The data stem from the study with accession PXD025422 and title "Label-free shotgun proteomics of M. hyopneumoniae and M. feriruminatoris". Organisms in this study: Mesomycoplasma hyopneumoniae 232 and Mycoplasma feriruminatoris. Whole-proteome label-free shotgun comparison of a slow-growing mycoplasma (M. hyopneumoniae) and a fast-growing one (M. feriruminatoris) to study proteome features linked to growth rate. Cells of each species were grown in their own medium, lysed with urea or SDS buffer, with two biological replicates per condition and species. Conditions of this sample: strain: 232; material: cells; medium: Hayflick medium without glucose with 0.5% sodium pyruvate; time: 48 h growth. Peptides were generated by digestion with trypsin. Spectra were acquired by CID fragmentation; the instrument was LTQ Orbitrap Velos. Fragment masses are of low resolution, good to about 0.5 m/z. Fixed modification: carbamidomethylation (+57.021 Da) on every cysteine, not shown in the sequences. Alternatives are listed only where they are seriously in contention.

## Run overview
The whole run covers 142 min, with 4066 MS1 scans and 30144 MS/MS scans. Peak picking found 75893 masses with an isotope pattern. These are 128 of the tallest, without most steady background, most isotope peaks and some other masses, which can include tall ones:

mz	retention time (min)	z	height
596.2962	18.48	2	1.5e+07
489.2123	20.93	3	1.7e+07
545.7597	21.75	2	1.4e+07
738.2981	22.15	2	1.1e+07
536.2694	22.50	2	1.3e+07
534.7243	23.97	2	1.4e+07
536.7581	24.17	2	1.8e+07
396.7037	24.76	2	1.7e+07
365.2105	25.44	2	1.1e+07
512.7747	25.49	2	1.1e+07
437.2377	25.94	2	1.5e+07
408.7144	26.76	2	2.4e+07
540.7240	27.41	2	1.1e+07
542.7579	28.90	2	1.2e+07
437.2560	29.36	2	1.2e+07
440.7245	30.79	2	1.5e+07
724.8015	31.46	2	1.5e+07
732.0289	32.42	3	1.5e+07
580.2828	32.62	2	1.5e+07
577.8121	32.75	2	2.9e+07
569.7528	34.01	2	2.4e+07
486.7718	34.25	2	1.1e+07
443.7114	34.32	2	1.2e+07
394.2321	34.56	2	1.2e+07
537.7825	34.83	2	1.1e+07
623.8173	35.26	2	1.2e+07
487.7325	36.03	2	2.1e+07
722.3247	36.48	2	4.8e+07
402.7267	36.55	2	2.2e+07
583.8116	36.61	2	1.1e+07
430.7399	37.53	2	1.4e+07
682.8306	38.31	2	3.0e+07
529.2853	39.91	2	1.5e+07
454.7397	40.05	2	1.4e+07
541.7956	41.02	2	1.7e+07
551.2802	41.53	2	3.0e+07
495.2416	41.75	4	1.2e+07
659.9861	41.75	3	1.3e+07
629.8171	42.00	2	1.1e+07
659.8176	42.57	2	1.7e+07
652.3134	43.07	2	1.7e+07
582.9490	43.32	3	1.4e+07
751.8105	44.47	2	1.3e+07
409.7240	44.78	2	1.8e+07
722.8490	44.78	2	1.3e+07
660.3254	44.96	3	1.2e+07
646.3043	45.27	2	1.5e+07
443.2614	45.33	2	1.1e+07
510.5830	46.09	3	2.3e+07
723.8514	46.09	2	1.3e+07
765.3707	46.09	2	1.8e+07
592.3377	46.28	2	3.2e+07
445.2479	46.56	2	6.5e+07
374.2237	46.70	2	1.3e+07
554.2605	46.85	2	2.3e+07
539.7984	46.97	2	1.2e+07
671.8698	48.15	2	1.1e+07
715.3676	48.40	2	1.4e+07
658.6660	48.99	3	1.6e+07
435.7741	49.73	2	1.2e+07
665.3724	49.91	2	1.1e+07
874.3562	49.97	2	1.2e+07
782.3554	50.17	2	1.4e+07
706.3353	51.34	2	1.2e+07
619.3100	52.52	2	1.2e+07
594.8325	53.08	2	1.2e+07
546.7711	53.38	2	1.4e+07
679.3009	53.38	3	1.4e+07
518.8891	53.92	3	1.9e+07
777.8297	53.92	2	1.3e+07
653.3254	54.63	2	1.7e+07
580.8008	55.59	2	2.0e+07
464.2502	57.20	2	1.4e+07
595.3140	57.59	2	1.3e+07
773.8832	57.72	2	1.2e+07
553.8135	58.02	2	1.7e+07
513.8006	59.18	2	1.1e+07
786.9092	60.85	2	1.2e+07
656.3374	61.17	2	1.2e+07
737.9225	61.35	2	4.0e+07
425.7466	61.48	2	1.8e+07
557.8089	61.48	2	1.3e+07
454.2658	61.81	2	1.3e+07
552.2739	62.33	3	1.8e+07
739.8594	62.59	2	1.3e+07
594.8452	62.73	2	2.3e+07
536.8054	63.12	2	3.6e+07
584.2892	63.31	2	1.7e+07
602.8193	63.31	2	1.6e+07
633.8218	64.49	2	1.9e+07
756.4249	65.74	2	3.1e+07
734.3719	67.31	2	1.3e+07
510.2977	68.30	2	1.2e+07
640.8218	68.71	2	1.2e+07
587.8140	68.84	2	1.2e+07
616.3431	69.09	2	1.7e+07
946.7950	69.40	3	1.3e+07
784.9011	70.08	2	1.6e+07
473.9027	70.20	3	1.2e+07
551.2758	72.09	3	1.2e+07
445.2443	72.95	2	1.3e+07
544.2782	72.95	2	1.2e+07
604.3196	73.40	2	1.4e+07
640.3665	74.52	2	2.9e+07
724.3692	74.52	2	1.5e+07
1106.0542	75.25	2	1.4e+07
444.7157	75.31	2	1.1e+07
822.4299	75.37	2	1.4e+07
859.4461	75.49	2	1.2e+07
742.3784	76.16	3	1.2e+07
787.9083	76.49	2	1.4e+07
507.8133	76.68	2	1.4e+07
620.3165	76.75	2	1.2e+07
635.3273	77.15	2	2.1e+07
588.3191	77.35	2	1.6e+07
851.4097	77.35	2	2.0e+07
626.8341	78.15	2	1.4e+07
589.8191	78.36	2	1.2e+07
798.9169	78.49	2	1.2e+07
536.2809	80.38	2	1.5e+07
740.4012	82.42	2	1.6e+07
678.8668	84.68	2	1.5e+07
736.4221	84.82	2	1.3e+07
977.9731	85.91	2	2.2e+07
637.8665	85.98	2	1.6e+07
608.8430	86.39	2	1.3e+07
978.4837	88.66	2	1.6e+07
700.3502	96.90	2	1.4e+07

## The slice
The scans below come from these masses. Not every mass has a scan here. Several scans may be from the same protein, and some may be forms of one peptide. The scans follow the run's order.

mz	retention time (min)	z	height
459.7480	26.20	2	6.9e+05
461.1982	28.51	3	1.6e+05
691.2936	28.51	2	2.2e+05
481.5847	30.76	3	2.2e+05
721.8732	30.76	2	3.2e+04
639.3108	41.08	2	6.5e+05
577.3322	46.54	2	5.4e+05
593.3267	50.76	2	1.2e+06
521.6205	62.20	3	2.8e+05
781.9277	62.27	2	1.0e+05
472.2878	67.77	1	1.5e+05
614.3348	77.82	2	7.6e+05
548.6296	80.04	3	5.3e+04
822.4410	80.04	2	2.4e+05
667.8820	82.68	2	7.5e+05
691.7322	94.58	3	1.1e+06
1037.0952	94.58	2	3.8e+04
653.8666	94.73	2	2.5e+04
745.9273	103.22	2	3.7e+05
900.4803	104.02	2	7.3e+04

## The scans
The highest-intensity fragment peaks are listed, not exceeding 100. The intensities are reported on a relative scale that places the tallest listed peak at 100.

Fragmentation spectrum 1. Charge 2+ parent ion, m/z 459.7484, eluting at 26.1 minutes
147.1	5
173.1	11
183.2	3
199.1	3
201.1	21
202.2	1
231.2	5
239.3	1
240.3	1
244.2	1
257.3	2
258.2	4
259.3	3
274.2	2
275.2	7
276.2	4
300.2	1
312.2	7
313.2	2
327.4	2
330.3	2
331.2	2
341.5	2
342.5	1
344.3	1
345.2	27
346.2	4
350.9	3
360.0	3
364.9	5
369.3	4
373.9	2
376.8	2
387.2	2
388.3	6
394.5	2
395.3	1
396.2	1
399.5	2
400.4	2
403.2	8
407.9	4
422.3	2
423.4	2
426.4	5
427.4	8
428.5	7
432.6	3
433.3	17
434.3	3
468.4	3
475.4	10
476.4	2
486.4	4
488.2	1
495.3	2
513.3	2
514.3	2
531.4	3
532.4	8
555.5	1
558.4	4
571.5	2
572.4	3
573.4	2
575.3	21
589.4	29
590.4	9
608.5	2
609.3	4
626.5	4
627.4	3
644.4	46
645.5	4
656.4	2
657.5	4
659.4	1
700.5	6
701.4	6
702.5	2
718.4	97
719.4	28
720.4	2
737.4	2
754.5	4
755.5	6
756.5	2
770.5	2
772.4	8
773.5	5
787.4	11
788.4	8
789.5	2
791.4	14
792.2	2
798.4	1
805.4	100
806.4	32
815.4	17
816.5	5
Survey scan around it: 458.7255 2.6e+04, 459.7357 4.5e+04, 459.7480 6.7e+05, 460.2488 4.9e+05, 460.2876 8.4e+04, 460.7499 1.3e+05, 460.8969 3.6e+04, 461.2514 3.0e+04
Fragment ions:
y1 +K: 147.1
y2 +Q: 275.2
y3 +I: 388.3
y4 +S: 475.4
y5 +N: 589.4
y6 +E: 718.4
y7 +S: 805.4
y7++: 403.2
b2 +IS: 201.1
b5 +ENS: 531.4
b6 +I: 644.4
b7 +Q: 772.4
y2-NH3: 258.2
y6-H2O: 700.5
y6-NH3: 701.4
y7-H2O: 787.4
b2-H2O: 183.2
b3-H2O: 312.2
b5-H2O: 513.3
b6-H2O: 626.5
a2: 173.1
y4 13C: 476.4
y5 13C: 590.4
b6 13C: 645.5
y6-NH3 13C: 702.5
y6 13C: 719.4
y7 13C: 806.4
Peptide: ISENSIQK (0.99)

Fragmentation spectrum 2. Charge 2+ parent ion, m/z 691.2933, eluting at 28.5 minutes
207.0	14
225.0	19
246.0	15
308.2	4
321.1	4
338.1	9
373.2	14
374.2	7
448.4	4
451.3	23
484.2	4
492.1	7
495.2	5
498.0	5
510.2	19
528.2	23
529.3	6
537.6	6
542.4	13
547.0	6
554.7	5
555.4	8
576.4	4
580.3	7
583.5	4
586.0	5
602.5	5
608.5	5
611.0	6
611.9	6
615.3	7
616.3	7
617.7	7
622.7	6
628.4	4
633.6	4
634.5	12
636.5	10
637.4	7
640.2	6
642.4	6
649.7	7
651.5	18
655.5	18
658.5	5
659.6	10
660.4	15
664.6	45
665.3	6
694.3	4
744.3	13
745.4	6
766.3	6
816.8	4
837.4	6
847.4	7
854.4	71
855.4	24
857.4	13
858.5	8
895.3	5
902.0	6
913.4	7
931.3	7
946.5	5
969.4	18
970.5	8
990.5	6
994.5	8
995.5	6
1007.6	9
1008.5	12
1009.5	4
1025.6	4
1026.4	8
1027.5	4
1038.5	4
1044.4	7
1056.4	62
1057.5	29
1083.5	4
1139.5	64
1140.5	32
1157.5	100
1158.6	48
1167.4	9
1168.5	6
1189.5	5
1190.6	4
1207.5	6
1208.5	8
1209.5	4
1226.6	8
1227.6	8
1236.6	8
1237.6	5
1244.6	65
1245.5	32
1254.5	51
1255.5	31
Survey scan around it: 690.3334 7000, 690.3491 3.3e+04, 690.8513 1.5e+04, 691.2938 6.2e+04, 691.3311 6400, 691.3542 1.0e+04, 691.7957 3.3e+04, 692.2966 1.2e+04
Fragment ions:
y2 +YR: 338.1
y3 +L: 451.3
y4 +E: 580.3
y5 +N: 694.3
y6 +C: 854.4
y7 +D: 969.4
y8 +S: 1056.4
y9 +T: 1157.5
y10 +S: 1244.6
b2 +HS: 225.0
b5 +TSD: 528.2
b8 +CNE: 931.3
b9 +L: 1044.4
b10 +Y: 1207.5
y2-NH3: 321.1
y6-NH3: 837.4
y8-H2O: 1038.5
b2-H2O: 207.0
b3-H2O: 308.2
b5-H2O: 510.2
b8-H2O: 913.4
b9-H2O: 1026.4
b10-H2O: 1189.5
b5 13C: 529.3
y6 13C: 855.4
y7 13C: 970.5
b9-H2O 13C: 1027.5
y8 13C: 1057.5
y9 13C: 1158.6
y10 13C: 1245.5
Peptide: HSTSDCNELYR (0.99)

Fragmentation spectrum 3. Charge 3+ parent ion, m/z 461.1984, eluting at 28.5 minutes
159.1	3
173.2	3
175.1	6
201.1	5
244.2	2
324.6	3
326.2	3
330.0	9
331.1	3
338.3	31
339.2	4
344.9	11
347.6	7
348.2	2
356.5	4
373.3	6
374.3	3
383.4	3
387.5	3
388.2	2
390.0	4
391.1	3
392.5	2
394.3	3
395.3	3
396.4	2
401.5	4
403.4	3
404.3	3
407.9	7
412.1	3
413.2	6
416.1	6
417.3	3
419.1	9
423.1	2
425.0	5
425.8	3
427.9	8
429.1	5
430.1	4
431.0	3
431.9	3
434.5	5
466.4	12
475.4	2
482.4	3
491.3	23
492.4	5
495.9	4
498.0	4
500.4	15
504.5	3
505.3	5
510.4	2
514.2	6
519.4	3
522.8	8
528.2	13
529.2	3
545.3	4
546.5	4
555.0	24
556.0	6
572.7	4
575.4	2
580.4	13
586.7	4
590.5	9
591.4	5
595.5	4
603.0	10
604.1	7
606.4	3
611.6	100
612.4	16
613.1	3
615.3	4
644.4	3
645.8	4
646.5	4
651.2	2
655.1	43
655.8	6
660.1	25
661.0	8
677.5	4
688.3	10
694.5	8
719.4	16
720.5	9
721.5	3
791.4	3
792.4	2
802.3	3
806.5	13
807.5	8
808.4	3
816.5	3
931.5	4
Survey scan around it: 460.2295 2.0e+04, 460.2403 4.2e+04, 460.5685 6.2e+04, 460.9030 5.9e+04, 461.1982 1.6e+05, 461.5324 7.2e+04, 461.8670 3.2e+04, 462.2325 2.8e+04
Same neutral mass as scan 2, at another charge and at about the same time. Shared peaks include that scan's b5, b8, y2, y4 and y5.
Fragment ions:
y2 +YR: 338.3
y4 +EL: 580.4
y5 +N: 694.5
b3 +HST: 326.2
b4 +S: 413.2
b5 +D: 528.2
b6 +C: 688.3
b6++: 344.9
b7 +N: 802.3
b8 +E: 931.5
b8++: 466.4
b5 13C: 529.2
Peptide: HSTSDCNELYR (0.99)

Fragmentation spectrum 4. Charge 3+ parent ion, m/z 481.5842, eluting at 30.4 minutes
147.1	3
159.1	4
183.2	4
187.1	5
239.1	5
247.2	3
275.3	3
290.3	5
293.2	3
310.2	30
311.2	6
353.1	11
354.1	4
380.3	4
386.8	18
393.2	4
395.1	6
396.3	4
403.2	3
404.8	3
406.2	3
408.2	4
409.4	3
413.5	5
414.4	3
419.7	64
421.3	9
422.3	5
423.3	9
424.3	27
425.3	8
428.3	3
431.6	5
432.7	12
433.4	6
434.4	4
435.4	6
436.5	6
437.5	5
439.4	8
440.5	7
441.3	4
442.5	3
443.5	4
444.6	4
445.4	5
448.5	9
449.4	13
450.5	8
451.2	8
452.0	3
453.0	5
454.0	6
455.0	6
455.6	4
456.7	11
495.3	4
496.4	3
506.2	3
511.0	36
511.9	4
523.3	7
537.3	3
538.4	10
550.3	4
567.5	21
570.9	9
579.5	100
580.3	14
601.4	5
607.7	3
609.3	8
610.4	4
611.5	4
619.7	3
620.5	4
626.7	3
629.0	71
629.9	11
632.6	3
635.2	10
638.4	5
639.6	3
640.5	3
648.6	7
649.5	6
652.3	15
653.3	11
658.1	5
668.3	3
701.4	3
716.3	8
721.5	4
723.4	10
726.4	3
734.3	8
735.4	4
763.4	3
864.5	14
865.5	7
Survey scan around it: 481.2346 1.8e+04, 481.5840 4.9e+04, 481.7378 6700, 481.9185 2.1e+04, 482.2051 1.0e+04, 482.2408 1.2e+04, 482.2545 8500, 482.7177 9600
Fragment ions:
y1 +K: 147.1
y2 +Y: 310.2
y3 +N: 424.3
y4 +I: 537.3
y5 +T: 638.4
y7 +PE: 864.5
y7++: 432.7
y8++ +R: 511.0
y9++ +H: 579.5
y9+++: 386.8
y10++ +V: 629.0
y10+++: 419.7
b2 +GE: 187.1
b4 +VH: 423.3
b10++: 567.5
a2: 159.1
y3 13C: 425.3
y7 13C: 865.5
Peptide: GEVHRPETINYK (0.99)

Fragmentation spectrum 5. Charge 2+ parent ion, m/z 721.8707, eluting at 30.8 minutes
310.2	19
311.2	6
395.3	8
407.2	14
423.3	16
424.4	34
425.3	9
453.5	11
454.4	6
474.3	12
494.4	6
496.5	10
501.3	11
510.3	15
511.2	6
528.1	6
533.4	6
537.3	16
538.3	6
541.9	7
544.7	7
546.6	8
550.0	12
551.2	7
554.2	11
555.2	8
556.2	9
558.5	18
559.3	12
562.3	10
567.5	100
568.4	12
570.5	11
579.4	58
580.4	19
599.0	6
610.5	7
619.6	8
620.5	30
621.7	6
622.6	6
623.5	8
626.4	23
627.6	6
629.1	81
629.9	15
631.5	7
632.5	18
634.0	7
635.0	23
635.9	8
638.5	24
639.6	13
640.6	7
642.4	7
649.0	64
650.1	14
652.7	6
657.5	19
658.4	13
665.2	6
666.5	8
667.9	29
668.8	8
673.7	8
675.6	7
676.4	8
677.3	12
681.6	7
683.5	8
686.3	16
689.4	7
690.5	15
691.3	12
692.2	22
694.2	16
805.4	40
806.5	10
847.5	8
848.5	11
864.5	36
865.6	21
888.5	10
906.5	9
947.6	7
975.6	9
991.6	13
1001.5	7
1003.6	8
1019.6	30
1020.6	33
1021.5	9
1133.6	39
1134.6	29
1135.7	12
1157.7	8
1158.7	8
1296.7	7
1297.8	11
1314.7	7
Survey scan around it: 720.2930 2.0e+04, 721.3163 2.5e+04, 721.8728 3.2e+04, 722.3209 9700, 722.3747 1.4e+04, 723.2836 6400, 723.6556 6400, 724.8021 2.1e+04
Same neutral mass as scan 4, at another charge and at about the same time. Recurring here: that scan's b4, b10++, y2, y3, y4, y5, y7 and y10++.
Fragment ions:
y2 +YK: 310.2
y3 +N: 424.4
y4 +I: 537.3
y5 +T: 638.5
y7 +PE: 864.5
y8 +R: 1020.6
y9 +H: 1157.7
y10++ +V: 629.1
b4: 423.3
b5 +R: 579.4
b6 +P: 676.4
b7 +E: 805.4
b8 +T: 906.5
b9 +I: 1019.6
b10 +N: 1133.6
b10++: 567.5
b11 +Y: 1296.7
b11++: 649.0
y7-NH3: 847.5
y8-NH3: 1003.6
b5-NH3: 562.3
b8-H2O: 888.5
b9-H2O: 1001.5
a4: 395.3
a9: 991.6
y3 13C: 425.3
y4 13C: 538.3
b5 13C: 580.4
b7 13C: 806.5
y7 13C: 865.6
y8 13C: 1021.5
b10 13C: 1134.6
Peptide: GEVHRPETINYK (0.99)

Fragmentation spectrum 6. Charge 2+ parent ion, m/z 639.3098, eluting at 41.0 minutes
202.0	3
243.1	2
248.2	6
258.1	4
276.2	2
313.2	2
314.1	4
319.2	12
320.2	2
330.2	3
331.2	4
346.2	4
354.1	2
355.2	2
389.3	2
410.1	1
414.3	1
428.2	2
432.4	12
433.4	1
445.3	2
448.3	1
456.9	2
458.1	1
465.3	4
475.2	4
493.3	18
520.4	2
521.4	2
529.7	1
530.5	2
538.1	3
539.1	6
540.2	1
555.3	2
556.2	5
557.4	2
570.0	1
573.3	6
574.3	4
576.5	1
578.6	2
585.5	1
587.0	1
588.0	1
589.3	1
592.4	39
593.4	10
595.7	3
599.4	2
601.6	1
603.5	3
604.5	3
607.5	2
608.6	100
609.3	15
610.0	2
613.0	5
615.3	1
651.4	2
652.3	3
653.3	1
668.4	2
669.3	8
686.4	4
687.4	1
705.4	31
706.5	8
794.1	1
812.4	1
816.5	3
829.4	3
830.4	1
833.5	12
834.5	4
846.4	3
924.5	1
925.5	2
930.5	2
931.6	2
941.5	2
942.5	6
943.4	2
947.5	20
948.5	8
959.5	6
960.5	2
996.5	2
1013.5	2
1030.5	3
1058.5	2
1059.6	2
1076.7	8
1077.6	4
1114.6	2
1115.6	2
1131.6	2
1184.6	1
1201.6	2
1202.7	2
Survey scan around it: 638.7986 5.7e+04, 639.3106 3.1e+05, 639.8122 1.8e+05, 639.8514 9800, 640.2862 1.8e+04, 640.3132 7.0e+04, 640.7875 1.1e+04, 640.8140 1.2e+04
Fragment ions:
y2 +TK: 248.2
y3 +A: 319.2
y4 +I: 432.4
y5 +C: 592.4
y6 +L: 705.4
y7 +Q: 833.5
y8 +N: 947.5
y9 +E: 1076.7
b2 +SN: 202.0
b3 +E: 331.2
b4 +N: 445.3
b5 +Q: 573.3
b6 +L: 686.4
b7 +C: 846.4
b8 +I: 959.5
b9 +A: 1030.5
b10 +T: 1131.6
y7-NH3: 816.5
y9-NH3: 1059.6
b3-NH3: 314.1
b5-NH3: 556.2
b6-NH3: 669.3
b7-NH3: 829.4
b8-NH3: 942.5
b9-NH3: 1013.5
b10-NH3: 1114.6
y4 13C: 433.4
b5-NH3 13C: 557.4
y5 13C: 593.4
y6 13C: 706.5
b7-NH3 13C: 830.4
y7 13C: 834.5
b8-NH3 13C: 943.4
y8 13C: 948.5
b8 13C: 960.5
y9 13C: 1077.6
b10-NH3 13C: 1115.6
Peptide: SNENQLCIATK (0.99)

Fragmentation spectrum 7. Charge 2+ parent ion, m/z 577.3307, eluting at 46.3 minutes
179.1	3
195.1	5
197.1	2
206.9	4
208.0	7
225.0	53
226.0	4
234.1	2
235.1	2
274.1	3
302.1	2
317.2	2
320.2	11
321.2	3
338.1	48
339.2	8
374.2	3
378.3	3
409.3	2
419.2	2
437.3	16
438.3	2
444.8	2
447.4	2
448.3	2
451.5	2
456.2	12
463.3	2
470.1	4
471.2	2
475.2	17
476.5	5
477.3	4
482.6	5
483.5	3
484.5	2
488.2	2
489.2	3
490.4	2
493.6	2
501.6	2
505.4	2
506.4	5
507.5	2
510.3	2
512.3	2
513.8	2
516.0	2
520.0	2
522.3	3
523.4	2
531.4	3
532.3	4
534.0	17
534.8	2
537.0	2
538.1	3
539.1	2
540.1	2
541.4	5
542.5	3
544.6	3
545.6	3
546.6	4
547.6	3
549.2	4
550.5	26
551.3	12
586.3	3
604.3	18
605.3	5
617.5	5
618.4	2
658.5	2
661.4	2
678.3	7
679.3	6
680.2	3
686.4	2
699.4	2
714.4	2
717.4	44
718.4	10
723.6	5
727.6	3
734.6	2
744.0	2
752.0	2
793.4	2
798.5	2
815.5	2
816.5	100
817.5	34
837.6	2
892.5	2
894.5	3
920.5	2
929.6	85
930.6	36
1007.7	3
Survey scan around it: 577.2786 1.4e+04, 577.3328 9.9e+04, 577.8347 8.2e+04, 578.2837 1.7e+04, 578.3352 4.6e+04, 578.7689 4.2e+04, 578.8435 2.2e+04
Fragment ions:
y4: 374.2
y5 +T: 475.2
y6 +E: 604.3
y7 +L: 717.4
y8 +V: 816.5
y9 +I: 929.6
y10++ +H: 534.0
b2 +SH: 225.0
b3 +I: 338.1
b4 +V: 437.3
b9: 894.5
b10 +L: 1007.7
y6-H2O: 586.3
y7-H2O: 699.4
y9-H2O++: 456.2
b3-H2O: 320.2
b4-H2O: 419.2
b5-H2O: 532.3
b6-H2O: 661.4
b4 13C: 438.3
y6 13C: 605.3
y7 13C: 718.4
y8 13C: 817.5
y9 13C: 930.6
Peptide: SHIVLETGGLK (0.99)

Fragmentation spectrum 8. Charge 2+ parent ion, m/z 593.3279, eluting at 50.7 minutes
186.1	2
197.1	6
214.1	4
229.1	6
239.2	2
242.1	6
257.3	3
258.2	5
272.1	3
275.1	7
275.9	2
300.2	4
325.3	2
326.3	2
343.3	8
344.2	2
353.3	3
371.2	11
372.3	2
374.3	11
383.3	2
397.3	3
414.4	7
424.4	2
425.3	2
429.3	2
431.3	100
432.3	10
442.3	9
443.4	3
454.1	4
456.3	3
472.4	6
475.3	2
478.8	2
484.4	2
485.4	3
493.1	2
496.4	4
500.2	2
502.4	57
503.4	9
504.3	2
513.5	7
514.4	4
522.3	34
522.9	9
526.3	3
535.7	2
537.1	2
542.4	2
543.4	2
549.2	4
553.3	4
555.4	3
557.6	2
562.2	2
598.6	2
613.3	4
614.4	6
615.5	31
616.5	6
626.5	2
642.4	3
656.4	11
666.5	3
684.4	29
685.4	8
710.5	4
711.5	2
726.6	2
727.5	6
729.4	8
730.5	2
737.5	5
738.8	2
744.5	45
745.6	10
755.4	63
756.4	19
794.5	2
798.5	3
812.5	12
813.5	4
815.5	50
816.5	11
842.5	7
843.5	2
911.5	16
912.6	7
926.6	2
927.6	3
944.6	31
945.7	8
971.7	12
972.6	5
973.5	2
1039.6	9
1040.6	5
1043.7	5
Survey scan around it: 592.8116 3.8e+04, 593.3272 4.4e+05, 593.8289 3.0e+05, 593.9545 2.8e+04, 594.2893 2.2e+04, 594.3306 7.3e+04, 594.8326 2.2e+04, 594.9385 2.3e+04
Fragment ions:
y2 +QK: 275.1
y3 +V: 374.3
y4 +G: 431.3
y5 +A: 502.4
y6 +L: 615.5
y7 +E: 744.5
y8 +A: 815.5
y9 +E: 944.6
y10 +V: 1043.7
y10++: 522.3
b4: 371.2
b5 +A: 442.3
b7 +EL: 684.4
b8 +A: 755.4
b9 +G: 812.5
b10 +V: 911.5
b11 +Q: 1039.6
y2-H2O: 257.3
y2-NH3: 258.2
y5-NH3: 485.4
y8-NH3: 798.5
y9-H2O: 926.6
b4-H2O: 353.3
b6-H2O: 553.3
b8-H2O: 737.5
b9-H2O: 794.5
a4: 343.3
a7: 656.4
b4 13C: 372.3
y4 13C: 432.3
b5 13C: 443.4
y5 13C: 503.4
y6 13C: 616.5
b7 13C: 685.4
y7 13C: 745.6
b8 13C: 756.4
b9 13C: 813.5
y8 13C: 816.5
b10 13C: 912.6
y9 13C: 945.7
b11 13C: 1040.6
Peptide: AAVEAELAGVQK (0.99)

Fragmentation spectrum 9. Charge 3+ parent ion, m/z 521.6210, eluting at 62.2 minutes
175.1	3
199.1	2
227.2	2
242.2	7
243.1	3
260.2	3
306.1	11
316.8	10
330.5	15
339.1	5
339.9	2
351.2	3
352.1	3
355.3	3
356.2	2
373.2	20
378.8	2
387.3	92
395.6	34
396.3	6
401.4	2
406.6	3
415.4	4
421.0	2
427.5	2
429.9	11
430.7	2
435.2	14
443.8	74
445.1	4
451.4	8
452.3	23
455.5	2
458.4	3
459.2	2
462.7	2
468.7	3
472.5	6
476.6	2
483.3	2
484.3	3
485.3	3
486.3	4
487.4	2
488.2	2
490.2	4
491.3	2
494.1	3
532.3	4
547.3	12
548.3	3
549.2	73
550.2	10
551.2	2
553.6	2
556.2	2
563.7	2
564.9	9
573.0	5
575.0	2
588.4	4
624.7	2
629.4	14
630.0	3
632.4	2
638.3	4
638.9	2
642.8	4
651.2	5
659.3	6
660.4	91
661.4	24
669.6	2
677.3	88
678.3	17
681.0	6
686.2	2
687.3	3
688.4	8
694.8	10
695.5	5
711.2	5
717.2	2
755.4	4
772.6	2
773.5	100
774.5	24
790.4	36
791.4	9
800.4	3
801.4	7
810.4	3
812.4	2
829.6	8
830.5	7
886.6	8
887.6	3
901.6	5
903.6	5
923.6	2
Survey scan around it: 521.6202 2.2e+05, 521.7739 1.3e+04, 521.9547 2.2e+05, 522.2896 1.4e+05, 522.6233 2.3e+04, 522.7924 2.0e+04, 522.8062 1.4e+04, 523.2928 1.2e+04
Fragment ions:
y1 +R: 175.1
y2 +M: 306.1
y3 +E: 435.2
y4 +N: 549.2
y5 +Q: 677.3
y6 +I: 790.4
y6++: 395.6
y7 +I: 903.6
y7++: 452.3
b4: 351.2
b6 +PV: 547.3
b7 +I: 660.4
b8 +I: 773.5
b8++: 387.3
b9 +I: 886.6
b9++: 443.8
b11++ +QN: 564.9
b12++ +E: 629.4
b13++ +M: 694.8
y4-NH3: 532.3
y5-H2O: 659.3
b6 13C: 548.3
y4 13C: 550.2
b7 13C: 661.4
y5 13C: 678.3
b8 13C: 774.5
y6 13C: 791.4
b9 13C: 887.6
Peptide: AAHAPVIIIQNEMR (0.99)

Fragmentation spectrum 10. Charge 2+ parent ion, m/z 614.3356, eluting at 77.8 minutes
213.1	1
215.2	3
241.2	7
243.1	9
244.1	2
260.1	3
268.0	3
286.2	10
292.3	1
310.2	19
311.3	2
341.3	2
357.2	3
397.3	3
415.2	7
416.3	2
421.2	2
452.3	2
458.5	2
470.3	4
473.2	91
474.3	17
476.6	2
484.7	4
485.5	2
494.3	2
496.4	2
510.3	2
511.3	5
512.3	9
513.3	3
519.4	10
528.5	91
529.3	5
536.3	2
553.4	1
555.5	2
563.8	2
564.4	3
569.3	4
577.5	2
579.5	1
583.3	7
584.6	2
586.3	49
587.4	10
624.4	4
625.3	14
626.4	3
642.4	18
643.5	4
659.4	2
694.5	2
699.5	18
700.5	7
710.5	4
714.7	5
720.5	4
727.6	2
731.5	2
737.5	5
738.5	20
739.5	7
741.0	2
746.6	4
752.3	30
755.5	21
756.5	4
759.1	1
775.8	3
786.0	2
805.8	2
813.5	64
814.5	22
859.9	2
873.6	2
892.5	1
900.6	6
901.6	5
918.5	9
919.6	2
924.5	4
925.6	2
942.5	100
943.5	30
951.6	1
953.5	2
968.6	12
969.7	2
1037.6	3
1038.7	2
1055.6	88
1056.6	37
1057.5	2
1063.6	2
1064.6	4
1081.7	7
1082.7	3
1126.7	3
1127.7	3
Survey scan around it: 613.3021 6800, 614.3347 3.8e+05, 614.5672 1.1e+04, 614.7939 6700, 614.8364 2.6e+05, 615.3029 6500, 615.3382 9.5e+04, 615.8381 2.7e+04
Fragment ions:
y2 +YK: 310.2
y3 +Y: 473.2
y4 +I: 586.3
y5 +L: 699.5
y6 +N: 813.5
y7 +E: 942.5
y8 +I: 1055.6
y8++: 528.5
y9 +A: 1126.7
b3 +TAI: 286.2
b4 +E: 415.2
b5 +N: 529.3
b6 +L: 642.4
b7 +I: 755.5
b8 +Y: 918.5
b9 +Y: 1081.7
y4-NH3: 569.3
y7-H2O: 924.5
y8-H2O: 1037.6
y8-H2O++: 519.4
b4-H2O: 397.3
b5-H2O: 511.3
b5-NH3: 512.3
b6-H2O: 624.4
b6-NH3: 625.3
b7-NH3: 738.5
b8-H2O: 900.6
b9-NH3: 1064.6
b4 13C: 416.3
y3 13C: 474.3
b5-NH3 13C: 513.3
y4 13C: 587.4
b6-NH3 13C: 626.4
b6 13C: 643.5
y5 13C: 700.5
b7-NH3 13C: 739.5
b7 13C: 756.5
y6 13C: 814.5
b8 13C: 919.6
y7-H2O 13C: 925.6
y7 13C: 943.5
y8-H2O 13C: 1038.7
y8 13C: 1056.6
b9 13C: 1082.7
y9 13C: 1127.7
Peptide: TAIENLIYYK (0.99)

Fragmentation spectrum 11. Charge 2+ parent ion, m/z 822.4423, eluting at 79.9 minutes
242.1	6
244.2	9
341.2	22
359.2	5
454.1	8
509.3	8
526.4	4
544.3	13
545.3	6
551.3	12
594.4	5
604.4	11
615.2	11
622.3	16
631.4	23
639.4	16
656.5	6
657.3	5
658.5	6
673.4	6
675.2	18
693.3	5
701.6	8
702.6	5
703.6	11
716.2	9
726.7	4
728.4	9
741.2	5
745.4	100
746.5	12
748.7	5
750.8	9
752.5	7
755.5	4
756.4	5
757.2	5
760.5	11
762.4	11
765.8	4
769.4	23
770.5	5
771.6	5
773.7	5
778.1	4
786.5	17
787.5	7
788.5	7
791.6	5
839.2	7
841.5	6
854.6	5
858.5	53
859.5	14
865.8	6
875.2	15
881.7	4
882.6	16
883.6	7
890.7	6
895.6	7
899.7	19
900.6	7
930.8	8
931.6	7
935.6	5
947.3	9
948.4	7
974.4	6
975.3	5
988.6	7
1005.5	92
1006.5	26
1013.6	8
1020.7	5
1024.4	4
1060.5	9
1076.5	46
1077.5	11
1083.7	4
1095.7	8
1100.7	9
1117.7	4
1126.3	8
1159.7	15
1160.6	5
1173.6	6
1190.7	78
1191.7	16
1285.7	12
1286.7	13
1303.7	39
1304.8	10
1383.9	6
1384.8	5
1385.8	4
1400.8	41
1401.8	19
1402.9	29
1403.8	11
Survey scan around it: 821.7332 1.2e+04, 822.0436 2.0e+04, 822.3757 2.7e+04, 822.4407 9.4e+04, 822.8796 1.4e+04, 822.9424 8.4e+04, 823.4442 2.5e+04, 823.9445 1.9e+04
Fragment ions:
y2 +PK: 244.2
y3 +D: 359.2
y5 +GQ: 544.3
y6 +S: 631.4
y7 +N: 745.4
y8 +I: 858.5
y9 +F: 1005.5
y10 +A: 1076.5
y11 +N: 1190.7
y12 +I: 1303.7
y13 +V: 1402.9
b2 +LQ: 242.1
b6: 639.4
b7 +F: 786.5
b8 +I: 899.7
b9 +N: 1013.6
b10 +S: 1100.7
b12 +GQ: 1285.7
b13 +D: 1400.8
y5-H2O: 526.4
y7-NH3: 728.4
y8-NH3: 841.5
y9-NH3: 988.6
y11-NH3: 1173.6
y12-NH3: 1286.7
b5-NH3: 551.3
b8-NH3: 882.6
b10-NH3: 1083.7
b3 or y3-H2O: 341.2
y5 13C: 545.3
y7 13C: 746.5
b7 13C: 787.5
y8 13C: 859.5
b8-NH3 13C: 883.6
b8 13C: 900.6
y9 13C: 1006.5
y10 13C: 1077.5
y11 13C: 1191.7
y12 13C: 1304.8
b13 13C: 1401.8
y13 13C: 1403.8
Peptide: LQVINAFINSGQDPK (0.99)

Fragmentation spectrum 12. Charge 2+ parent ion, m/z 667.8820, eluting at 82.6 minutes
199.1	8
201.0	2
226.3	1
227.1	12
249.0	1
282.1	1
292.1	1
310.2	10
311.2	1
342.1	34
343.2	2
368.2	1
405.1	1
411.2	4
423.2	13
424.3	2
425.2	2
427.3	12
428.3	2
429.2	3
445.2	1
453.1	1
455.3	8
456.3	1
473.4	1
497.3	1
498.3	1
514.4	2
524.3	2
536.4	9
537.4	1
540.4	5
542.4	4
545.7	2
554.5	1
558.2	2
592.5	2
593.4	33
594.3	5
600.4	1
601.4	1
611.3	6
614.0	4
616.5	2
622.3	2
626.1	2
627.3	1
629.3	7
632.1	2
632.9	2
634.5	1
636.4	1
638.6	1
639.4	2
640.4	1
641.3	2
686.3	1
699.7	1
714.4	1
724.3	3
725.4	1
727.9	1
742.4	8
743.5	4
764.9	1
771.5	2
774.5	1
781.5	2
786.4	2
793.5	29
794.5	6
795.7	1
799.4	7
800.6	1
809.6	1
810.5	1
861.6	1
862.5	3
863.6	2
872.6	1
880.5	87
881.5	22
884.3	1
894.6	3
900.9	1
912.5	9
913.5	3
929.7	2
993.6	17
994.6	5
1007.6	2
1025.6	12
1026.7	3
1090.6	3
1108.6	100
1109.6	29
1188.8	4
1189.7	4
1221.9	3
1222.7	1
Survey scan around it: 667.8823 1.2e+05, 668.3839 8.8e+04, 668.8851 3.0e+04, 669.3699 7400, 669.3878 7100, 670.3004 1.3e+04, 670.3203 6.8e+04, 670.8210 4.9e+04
Fragment ions:
y2 +YK: 310.2
y3 +I: 423.2
y4 +L: 536.4
y5 +G: 593.4
y7 +EA: 793.5
y8 +S: 880.5
y9 +I: 993.6
y10 +D: 1108.6
y11++ +I: 611.3
b2 +II: 227.1
b3 +D: 342.1
b4 +I: 455.3
b5 +S: 542.4
b7 +EA: 742.4
b8 +G: 799.4
b9 +L: 912.5
b10 +I: 1025.6
b11 +Y: 1188.8
y8-H2O: 862.5
y10-H2O: 1090.6
b5-H2O: 524.3
b9-H2O: 894.6
a2: 199.1
a4: 427.3
a5: 514.4
y3 13C: 424.3
b4 13C: 456.3
y4 13C: 537.4
y5 13C: 594.3
b7 13C: 743.5
y7 13C: 794.5
b8 13C: 800.6
y8-H2O 13C: 863.6
y8 13C: 881.5
b9 13C: 913.5
y9 13C: 994.6
b10 13C: 1026.7
y10 13C: 1109.6
b11 13C: 1189.7
Peptide: IIDISEAGLIYK (0.99)

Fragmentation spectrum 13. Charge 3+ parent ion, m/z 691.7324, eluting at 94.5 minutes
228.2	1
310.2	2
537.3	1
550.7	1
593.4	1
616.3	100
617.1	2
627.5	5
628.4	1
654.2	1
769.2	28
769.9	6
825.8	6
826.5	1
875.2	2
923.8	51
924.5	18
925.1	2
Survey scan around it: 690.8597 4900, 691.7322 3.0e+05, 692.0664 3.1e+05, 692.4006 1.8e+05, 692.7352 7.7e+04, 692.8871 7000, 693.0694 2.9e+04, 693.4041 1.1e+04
Fragment ions:
y11++: 627.5
y14++ +PAD: 769.2
y15++ +I: 825.8
y17++ +PV: 923.8
b2 +NL: 228.2
b5 +PVI: 537.3
y17+++ or b6-H2O: 616.3
Peptide: NLPVIPADLRPLVQLDGSR (0.90)

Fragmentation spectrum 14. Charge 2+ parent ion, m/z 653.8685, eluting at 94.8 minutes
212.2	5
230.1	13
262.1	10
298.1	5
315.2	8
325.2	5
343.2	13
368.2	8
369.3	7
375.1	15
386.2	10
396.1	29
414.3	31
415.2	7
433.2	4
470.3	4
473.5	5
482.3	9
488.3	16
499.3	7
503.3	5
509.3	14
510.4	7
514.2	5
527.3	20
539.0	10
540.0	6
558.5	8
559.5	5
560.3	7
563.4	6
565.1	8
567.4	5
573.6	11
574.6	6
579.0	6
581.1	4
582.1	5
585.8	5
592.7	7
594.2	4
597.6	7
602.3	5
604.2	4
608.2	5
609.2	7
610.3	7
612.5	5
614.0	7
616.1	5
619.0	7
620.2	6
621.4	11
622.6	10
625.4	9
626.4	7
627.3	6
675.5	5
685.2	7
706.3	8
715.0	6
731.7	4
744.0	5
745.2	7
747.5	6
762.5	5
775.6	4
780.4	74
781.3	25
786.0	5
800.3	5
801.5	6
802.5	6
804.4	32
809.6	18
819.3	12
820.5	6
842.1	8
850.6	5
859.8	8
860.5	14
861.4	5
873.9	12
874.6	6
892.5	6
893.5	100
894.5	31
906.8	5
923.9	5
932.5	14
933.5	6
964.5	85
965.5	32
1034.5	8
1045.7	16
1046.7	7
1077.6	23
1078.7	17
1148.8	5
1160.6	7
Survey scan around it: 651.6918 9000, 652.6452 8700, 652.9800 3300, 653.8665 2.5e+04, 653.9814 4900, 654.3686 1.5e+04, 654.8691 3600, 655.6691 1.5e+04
Fragment ions:
y2 +DK: 262.1
y3 +L: 375.1
y4 +L: 488.3
y6 +EY: 780.4
y7 +I: 893.5
y8 +A: 964.5
y9 +L: 1077.6
b3 +TGA: 230.1
b4 +L: 343.2
b5 +A: 414.3
b6 +I: 527.3
b8 +EY: 819.3
b9 +L: 932.5
b10 +L: 1045.7
b11 +D: 1160.6
y4-H2O: 470.3
b3-H2O: 212.2
b4-H2O: 325.2
b5-H2O: 396.1
b6-H2O: 509.3
b8-H2O: 801.5
a4: 315.2
a5: 386.2
a6: 499.3
b5 13C: 415.2
y6 13C: 781.3
b8 13C: 820.5
y7 13C: 894.5
b9 13C: 933.5
y8 13C: 965.5
b10 13C: 1046.7
y9 13C: 1078.7
Peptide: TGALAIEYLLDK (0.99)

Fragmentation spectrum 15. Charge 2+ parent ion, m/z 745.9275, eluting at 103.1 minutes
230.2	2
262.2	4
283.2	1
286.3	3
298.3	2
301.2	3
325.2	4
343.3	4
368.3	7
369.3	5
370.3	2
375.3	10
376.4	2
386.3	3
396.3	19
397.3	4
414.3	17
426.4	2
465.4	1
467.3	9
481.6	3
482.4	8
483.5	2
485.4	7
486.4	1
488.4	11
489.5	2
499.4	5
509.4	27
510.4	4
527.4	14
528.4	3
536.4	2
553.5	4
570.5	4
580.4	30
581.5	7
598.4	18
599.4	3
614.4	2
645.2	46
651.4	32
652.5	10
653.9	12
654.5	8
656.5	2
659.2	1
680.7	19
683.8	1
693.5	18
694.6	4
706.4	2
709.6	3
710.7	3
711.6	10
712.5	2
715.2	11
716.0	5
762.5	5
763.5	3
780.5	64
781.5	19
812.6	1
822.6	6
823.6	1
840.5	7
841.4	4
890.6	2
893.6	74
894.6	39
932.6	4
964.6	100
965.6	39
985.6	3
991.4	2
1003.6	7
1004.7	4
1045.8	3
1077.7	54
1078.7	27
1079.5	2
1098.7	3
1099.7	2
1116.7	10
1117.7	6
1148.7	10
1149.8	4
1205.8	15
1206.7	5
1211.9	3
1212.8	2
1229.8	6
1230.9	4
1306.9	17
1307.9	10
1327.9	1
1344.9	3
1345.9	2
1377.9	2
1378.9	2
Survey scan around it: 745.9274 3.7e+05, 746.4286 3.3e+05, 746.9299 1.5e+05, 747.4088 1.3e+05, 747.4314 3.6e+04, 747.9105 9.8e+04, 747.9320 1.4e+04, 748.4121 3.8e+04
Against scan 14, the neutral mass is about 184.12 Da heavier. The peaks in common include that scan's y2, y3, y4, y6, y7, y8 and y9. Moved by the same mass: that scan's b3 to 414.3 (b5 here), b4 to 527.4 (b6 here), b5 to 598.4 (b7 here), b6 to 711.6 (b8 here), b8 to 1003.6 (b10 here).
Fragment ions:
y2 +DK: 262.2
y3 +L: 375.3
y4 +L: 488.4
y5 +Y: 651.4
y6 +E: 780.5
y7 +I: 893.6
y8 +A: 964.6
y9 +L: 1077.7
y10 +A: 1148.7
y11 +G: 1205.8
y12 +T: 1306.9
y12++: 653.9
y13 +A: 1377.9
b3 +IAT: 286.3
b4 +G: 343.3
b5 +A: 414.3
b6 +L: 527.4
b7 +A: 598.4
b8 +I: 711.6
b9 +E: 840.5
b10 +Y: 1003.6
b11 +L: 1116.7
b12 +L: 1229.8
b13 +D: 1344.9
y6-H2O: 762.5
y12-H2O++: 645.2
b4-H2O: 325.2
b5-H2O: 396.3
b6-H2O: 509.4
b7-H2O: 580.4
b8-H2O: 693.5
b9-H2O: 822.6
b10-H2O: 985.6
b11-H2O: 1098.7
b12-H2O: 1211.9
a5: 386.3
a6: 499.4
a7: 570.5
y3 13C: 376.4
y4 13C: 489.5
b6 13C: 528.4
b7-H2O 13C: 581.5
b7 13C: 599.4
y5 13C: 652.5
b8-H2O 13C: 694.6
b8 13C: 712.5
y6 13C: 781.5
b9-H2O 13C: 823.6
b9 13C: 841.4
y7 13C: 894.6
y8 13C: 965.6
b10 13C: 1004.7
y9 13C: 1078.7
b11 13C: 1117.7
y10 13C: 1149.8
y11 13C: 1206.7
b12-H2O 13C: 1212.8
b12 13C: 1230.9
y12 13C: 1307.9
b13 13C: 1345.9
y13 13C: 1378.9
Peptide: IATGALAIEYLLDK (0.99)

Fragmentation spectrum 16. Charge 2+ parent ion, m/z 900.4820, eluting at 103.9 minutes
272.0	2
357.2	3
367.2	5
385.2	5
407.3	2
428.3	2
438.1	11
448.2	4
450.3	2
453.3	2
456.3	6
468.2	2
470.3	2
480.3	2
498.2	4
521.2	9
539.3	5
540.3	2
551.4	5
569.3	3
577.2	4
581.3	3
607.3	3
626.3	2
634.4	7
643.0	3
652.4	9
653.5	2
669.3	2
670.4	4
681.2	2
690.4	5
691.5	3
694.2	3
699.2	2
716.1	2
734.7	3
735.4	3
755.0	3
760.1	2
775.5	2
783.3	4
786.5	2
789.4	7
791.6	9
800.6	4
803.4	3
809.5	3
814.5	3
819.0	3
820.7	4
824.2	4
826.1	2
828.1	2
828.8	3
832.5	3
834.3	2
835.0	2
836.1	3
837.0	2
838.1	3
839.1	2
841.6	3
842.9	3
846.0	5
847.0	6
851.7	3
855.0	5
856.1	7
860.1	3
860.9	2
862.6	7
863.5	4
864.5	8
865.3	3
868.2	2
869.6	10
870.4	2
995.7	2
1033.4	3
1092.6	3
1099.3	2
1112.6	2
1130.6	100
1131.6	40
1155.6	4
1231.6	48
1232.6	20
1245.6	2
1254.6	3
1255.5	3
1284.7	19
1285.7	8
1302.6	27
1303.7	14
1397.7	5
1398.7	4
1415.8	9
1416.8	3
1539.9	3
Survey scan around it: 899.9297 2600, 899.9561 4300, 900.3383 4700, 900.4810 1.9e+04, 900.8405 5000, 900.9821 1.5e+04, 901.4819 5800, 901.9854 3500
Fragment ions:
y3 +WSR: 448.2
y4 +E: 577.2
y5 +L: 690.4
y6 +V: 789.4
y9 +PED: 1130.6
y10 +T: 1231.6
y11 +A: 1302.6
y12 +L: 1415.8
b4: 385.2
b6 +LA: 569.3
b7 +T: 670.4
y9-H2O: 1112.6
y11-H2O: 1284.7
y12-H2O: 1397.7
y14-H2O++: 791.6
b4-H2O: 367.2
b5-H2O: 480.3
b6-H2O: 551.4
b7-H2O: 652.4
b11-H2O: 1092.6
a4: 357.2
a5: 470.3
b7-H2O 13C: 653.5
y5 13C: 691.5
y9 13C: 1131.6
y10 13C: 1232.6
y11-H2O 13C: 1285.7
y11 13C: 1303.7
y12 13C: 1416.8
Peptide: ISLALATPEDVLEWSR (0.99)

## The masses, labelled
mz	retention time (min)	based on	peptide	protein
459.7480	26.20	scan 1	ISENSIQK	rpoC
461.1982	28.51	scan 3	HSTSDCNELYR	rpoC
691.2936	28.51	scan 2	HSTSDCNELYR	rpoC
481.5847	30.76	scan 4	GEVHRPETINYK	rpoC
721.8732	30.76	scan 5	GEVHRPETINYK	rpoC
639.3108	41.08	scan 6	SNENQLCIATK	rpoC
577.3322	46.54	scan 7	SHIVLETGGLK	rpoC
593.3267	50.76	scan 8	AAVEAELAGVQK	rpoC
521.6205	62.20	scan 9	AAHAPVIIIQNEMR	rpoC
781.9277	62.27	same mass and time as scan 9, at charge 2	AAHAPVIIIQNEMR	rpoC
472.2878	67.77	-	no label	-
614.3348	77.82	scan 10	TAIENLIYYK	rpoC
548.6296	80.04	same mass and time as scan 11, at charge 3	LQVINAFINSGQDPK	rpoC
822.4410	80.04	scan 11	LQVINAFINSGQDPK	rpoC
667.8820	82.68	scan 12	IIDISEAGLIYK	rpoC
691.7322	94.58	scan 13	NLPVIPADLRPLVQLDGSR	rpoC
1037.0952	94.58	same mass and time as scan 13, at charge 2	NLPVIPADLRPLVQLDGSR	rpoC
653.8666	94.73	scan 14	TGALAIEYLLDK	rpoC
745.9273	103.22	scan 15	IATGALAIEYLLDK	rpoC
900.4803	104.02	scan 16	ISLALATPEDVLEWSR	rpoC

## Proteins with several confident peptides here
- Scans 1, 2, 3, 4, 5, 6, 7, 8, 9, 10, 11, 12, 13, 14, 15 and 16: 14 peptides of DNA-directed RNA polymerase subunit beta' (rpoC, Q5ZZS2, Mesomycoplasma hyopneumoniae). These scans cover residues 12-47, 80-90, 153-173, 180-191, 249-262, 270-281, 303-317, 323-352 and 366-379 of its 1412 residues.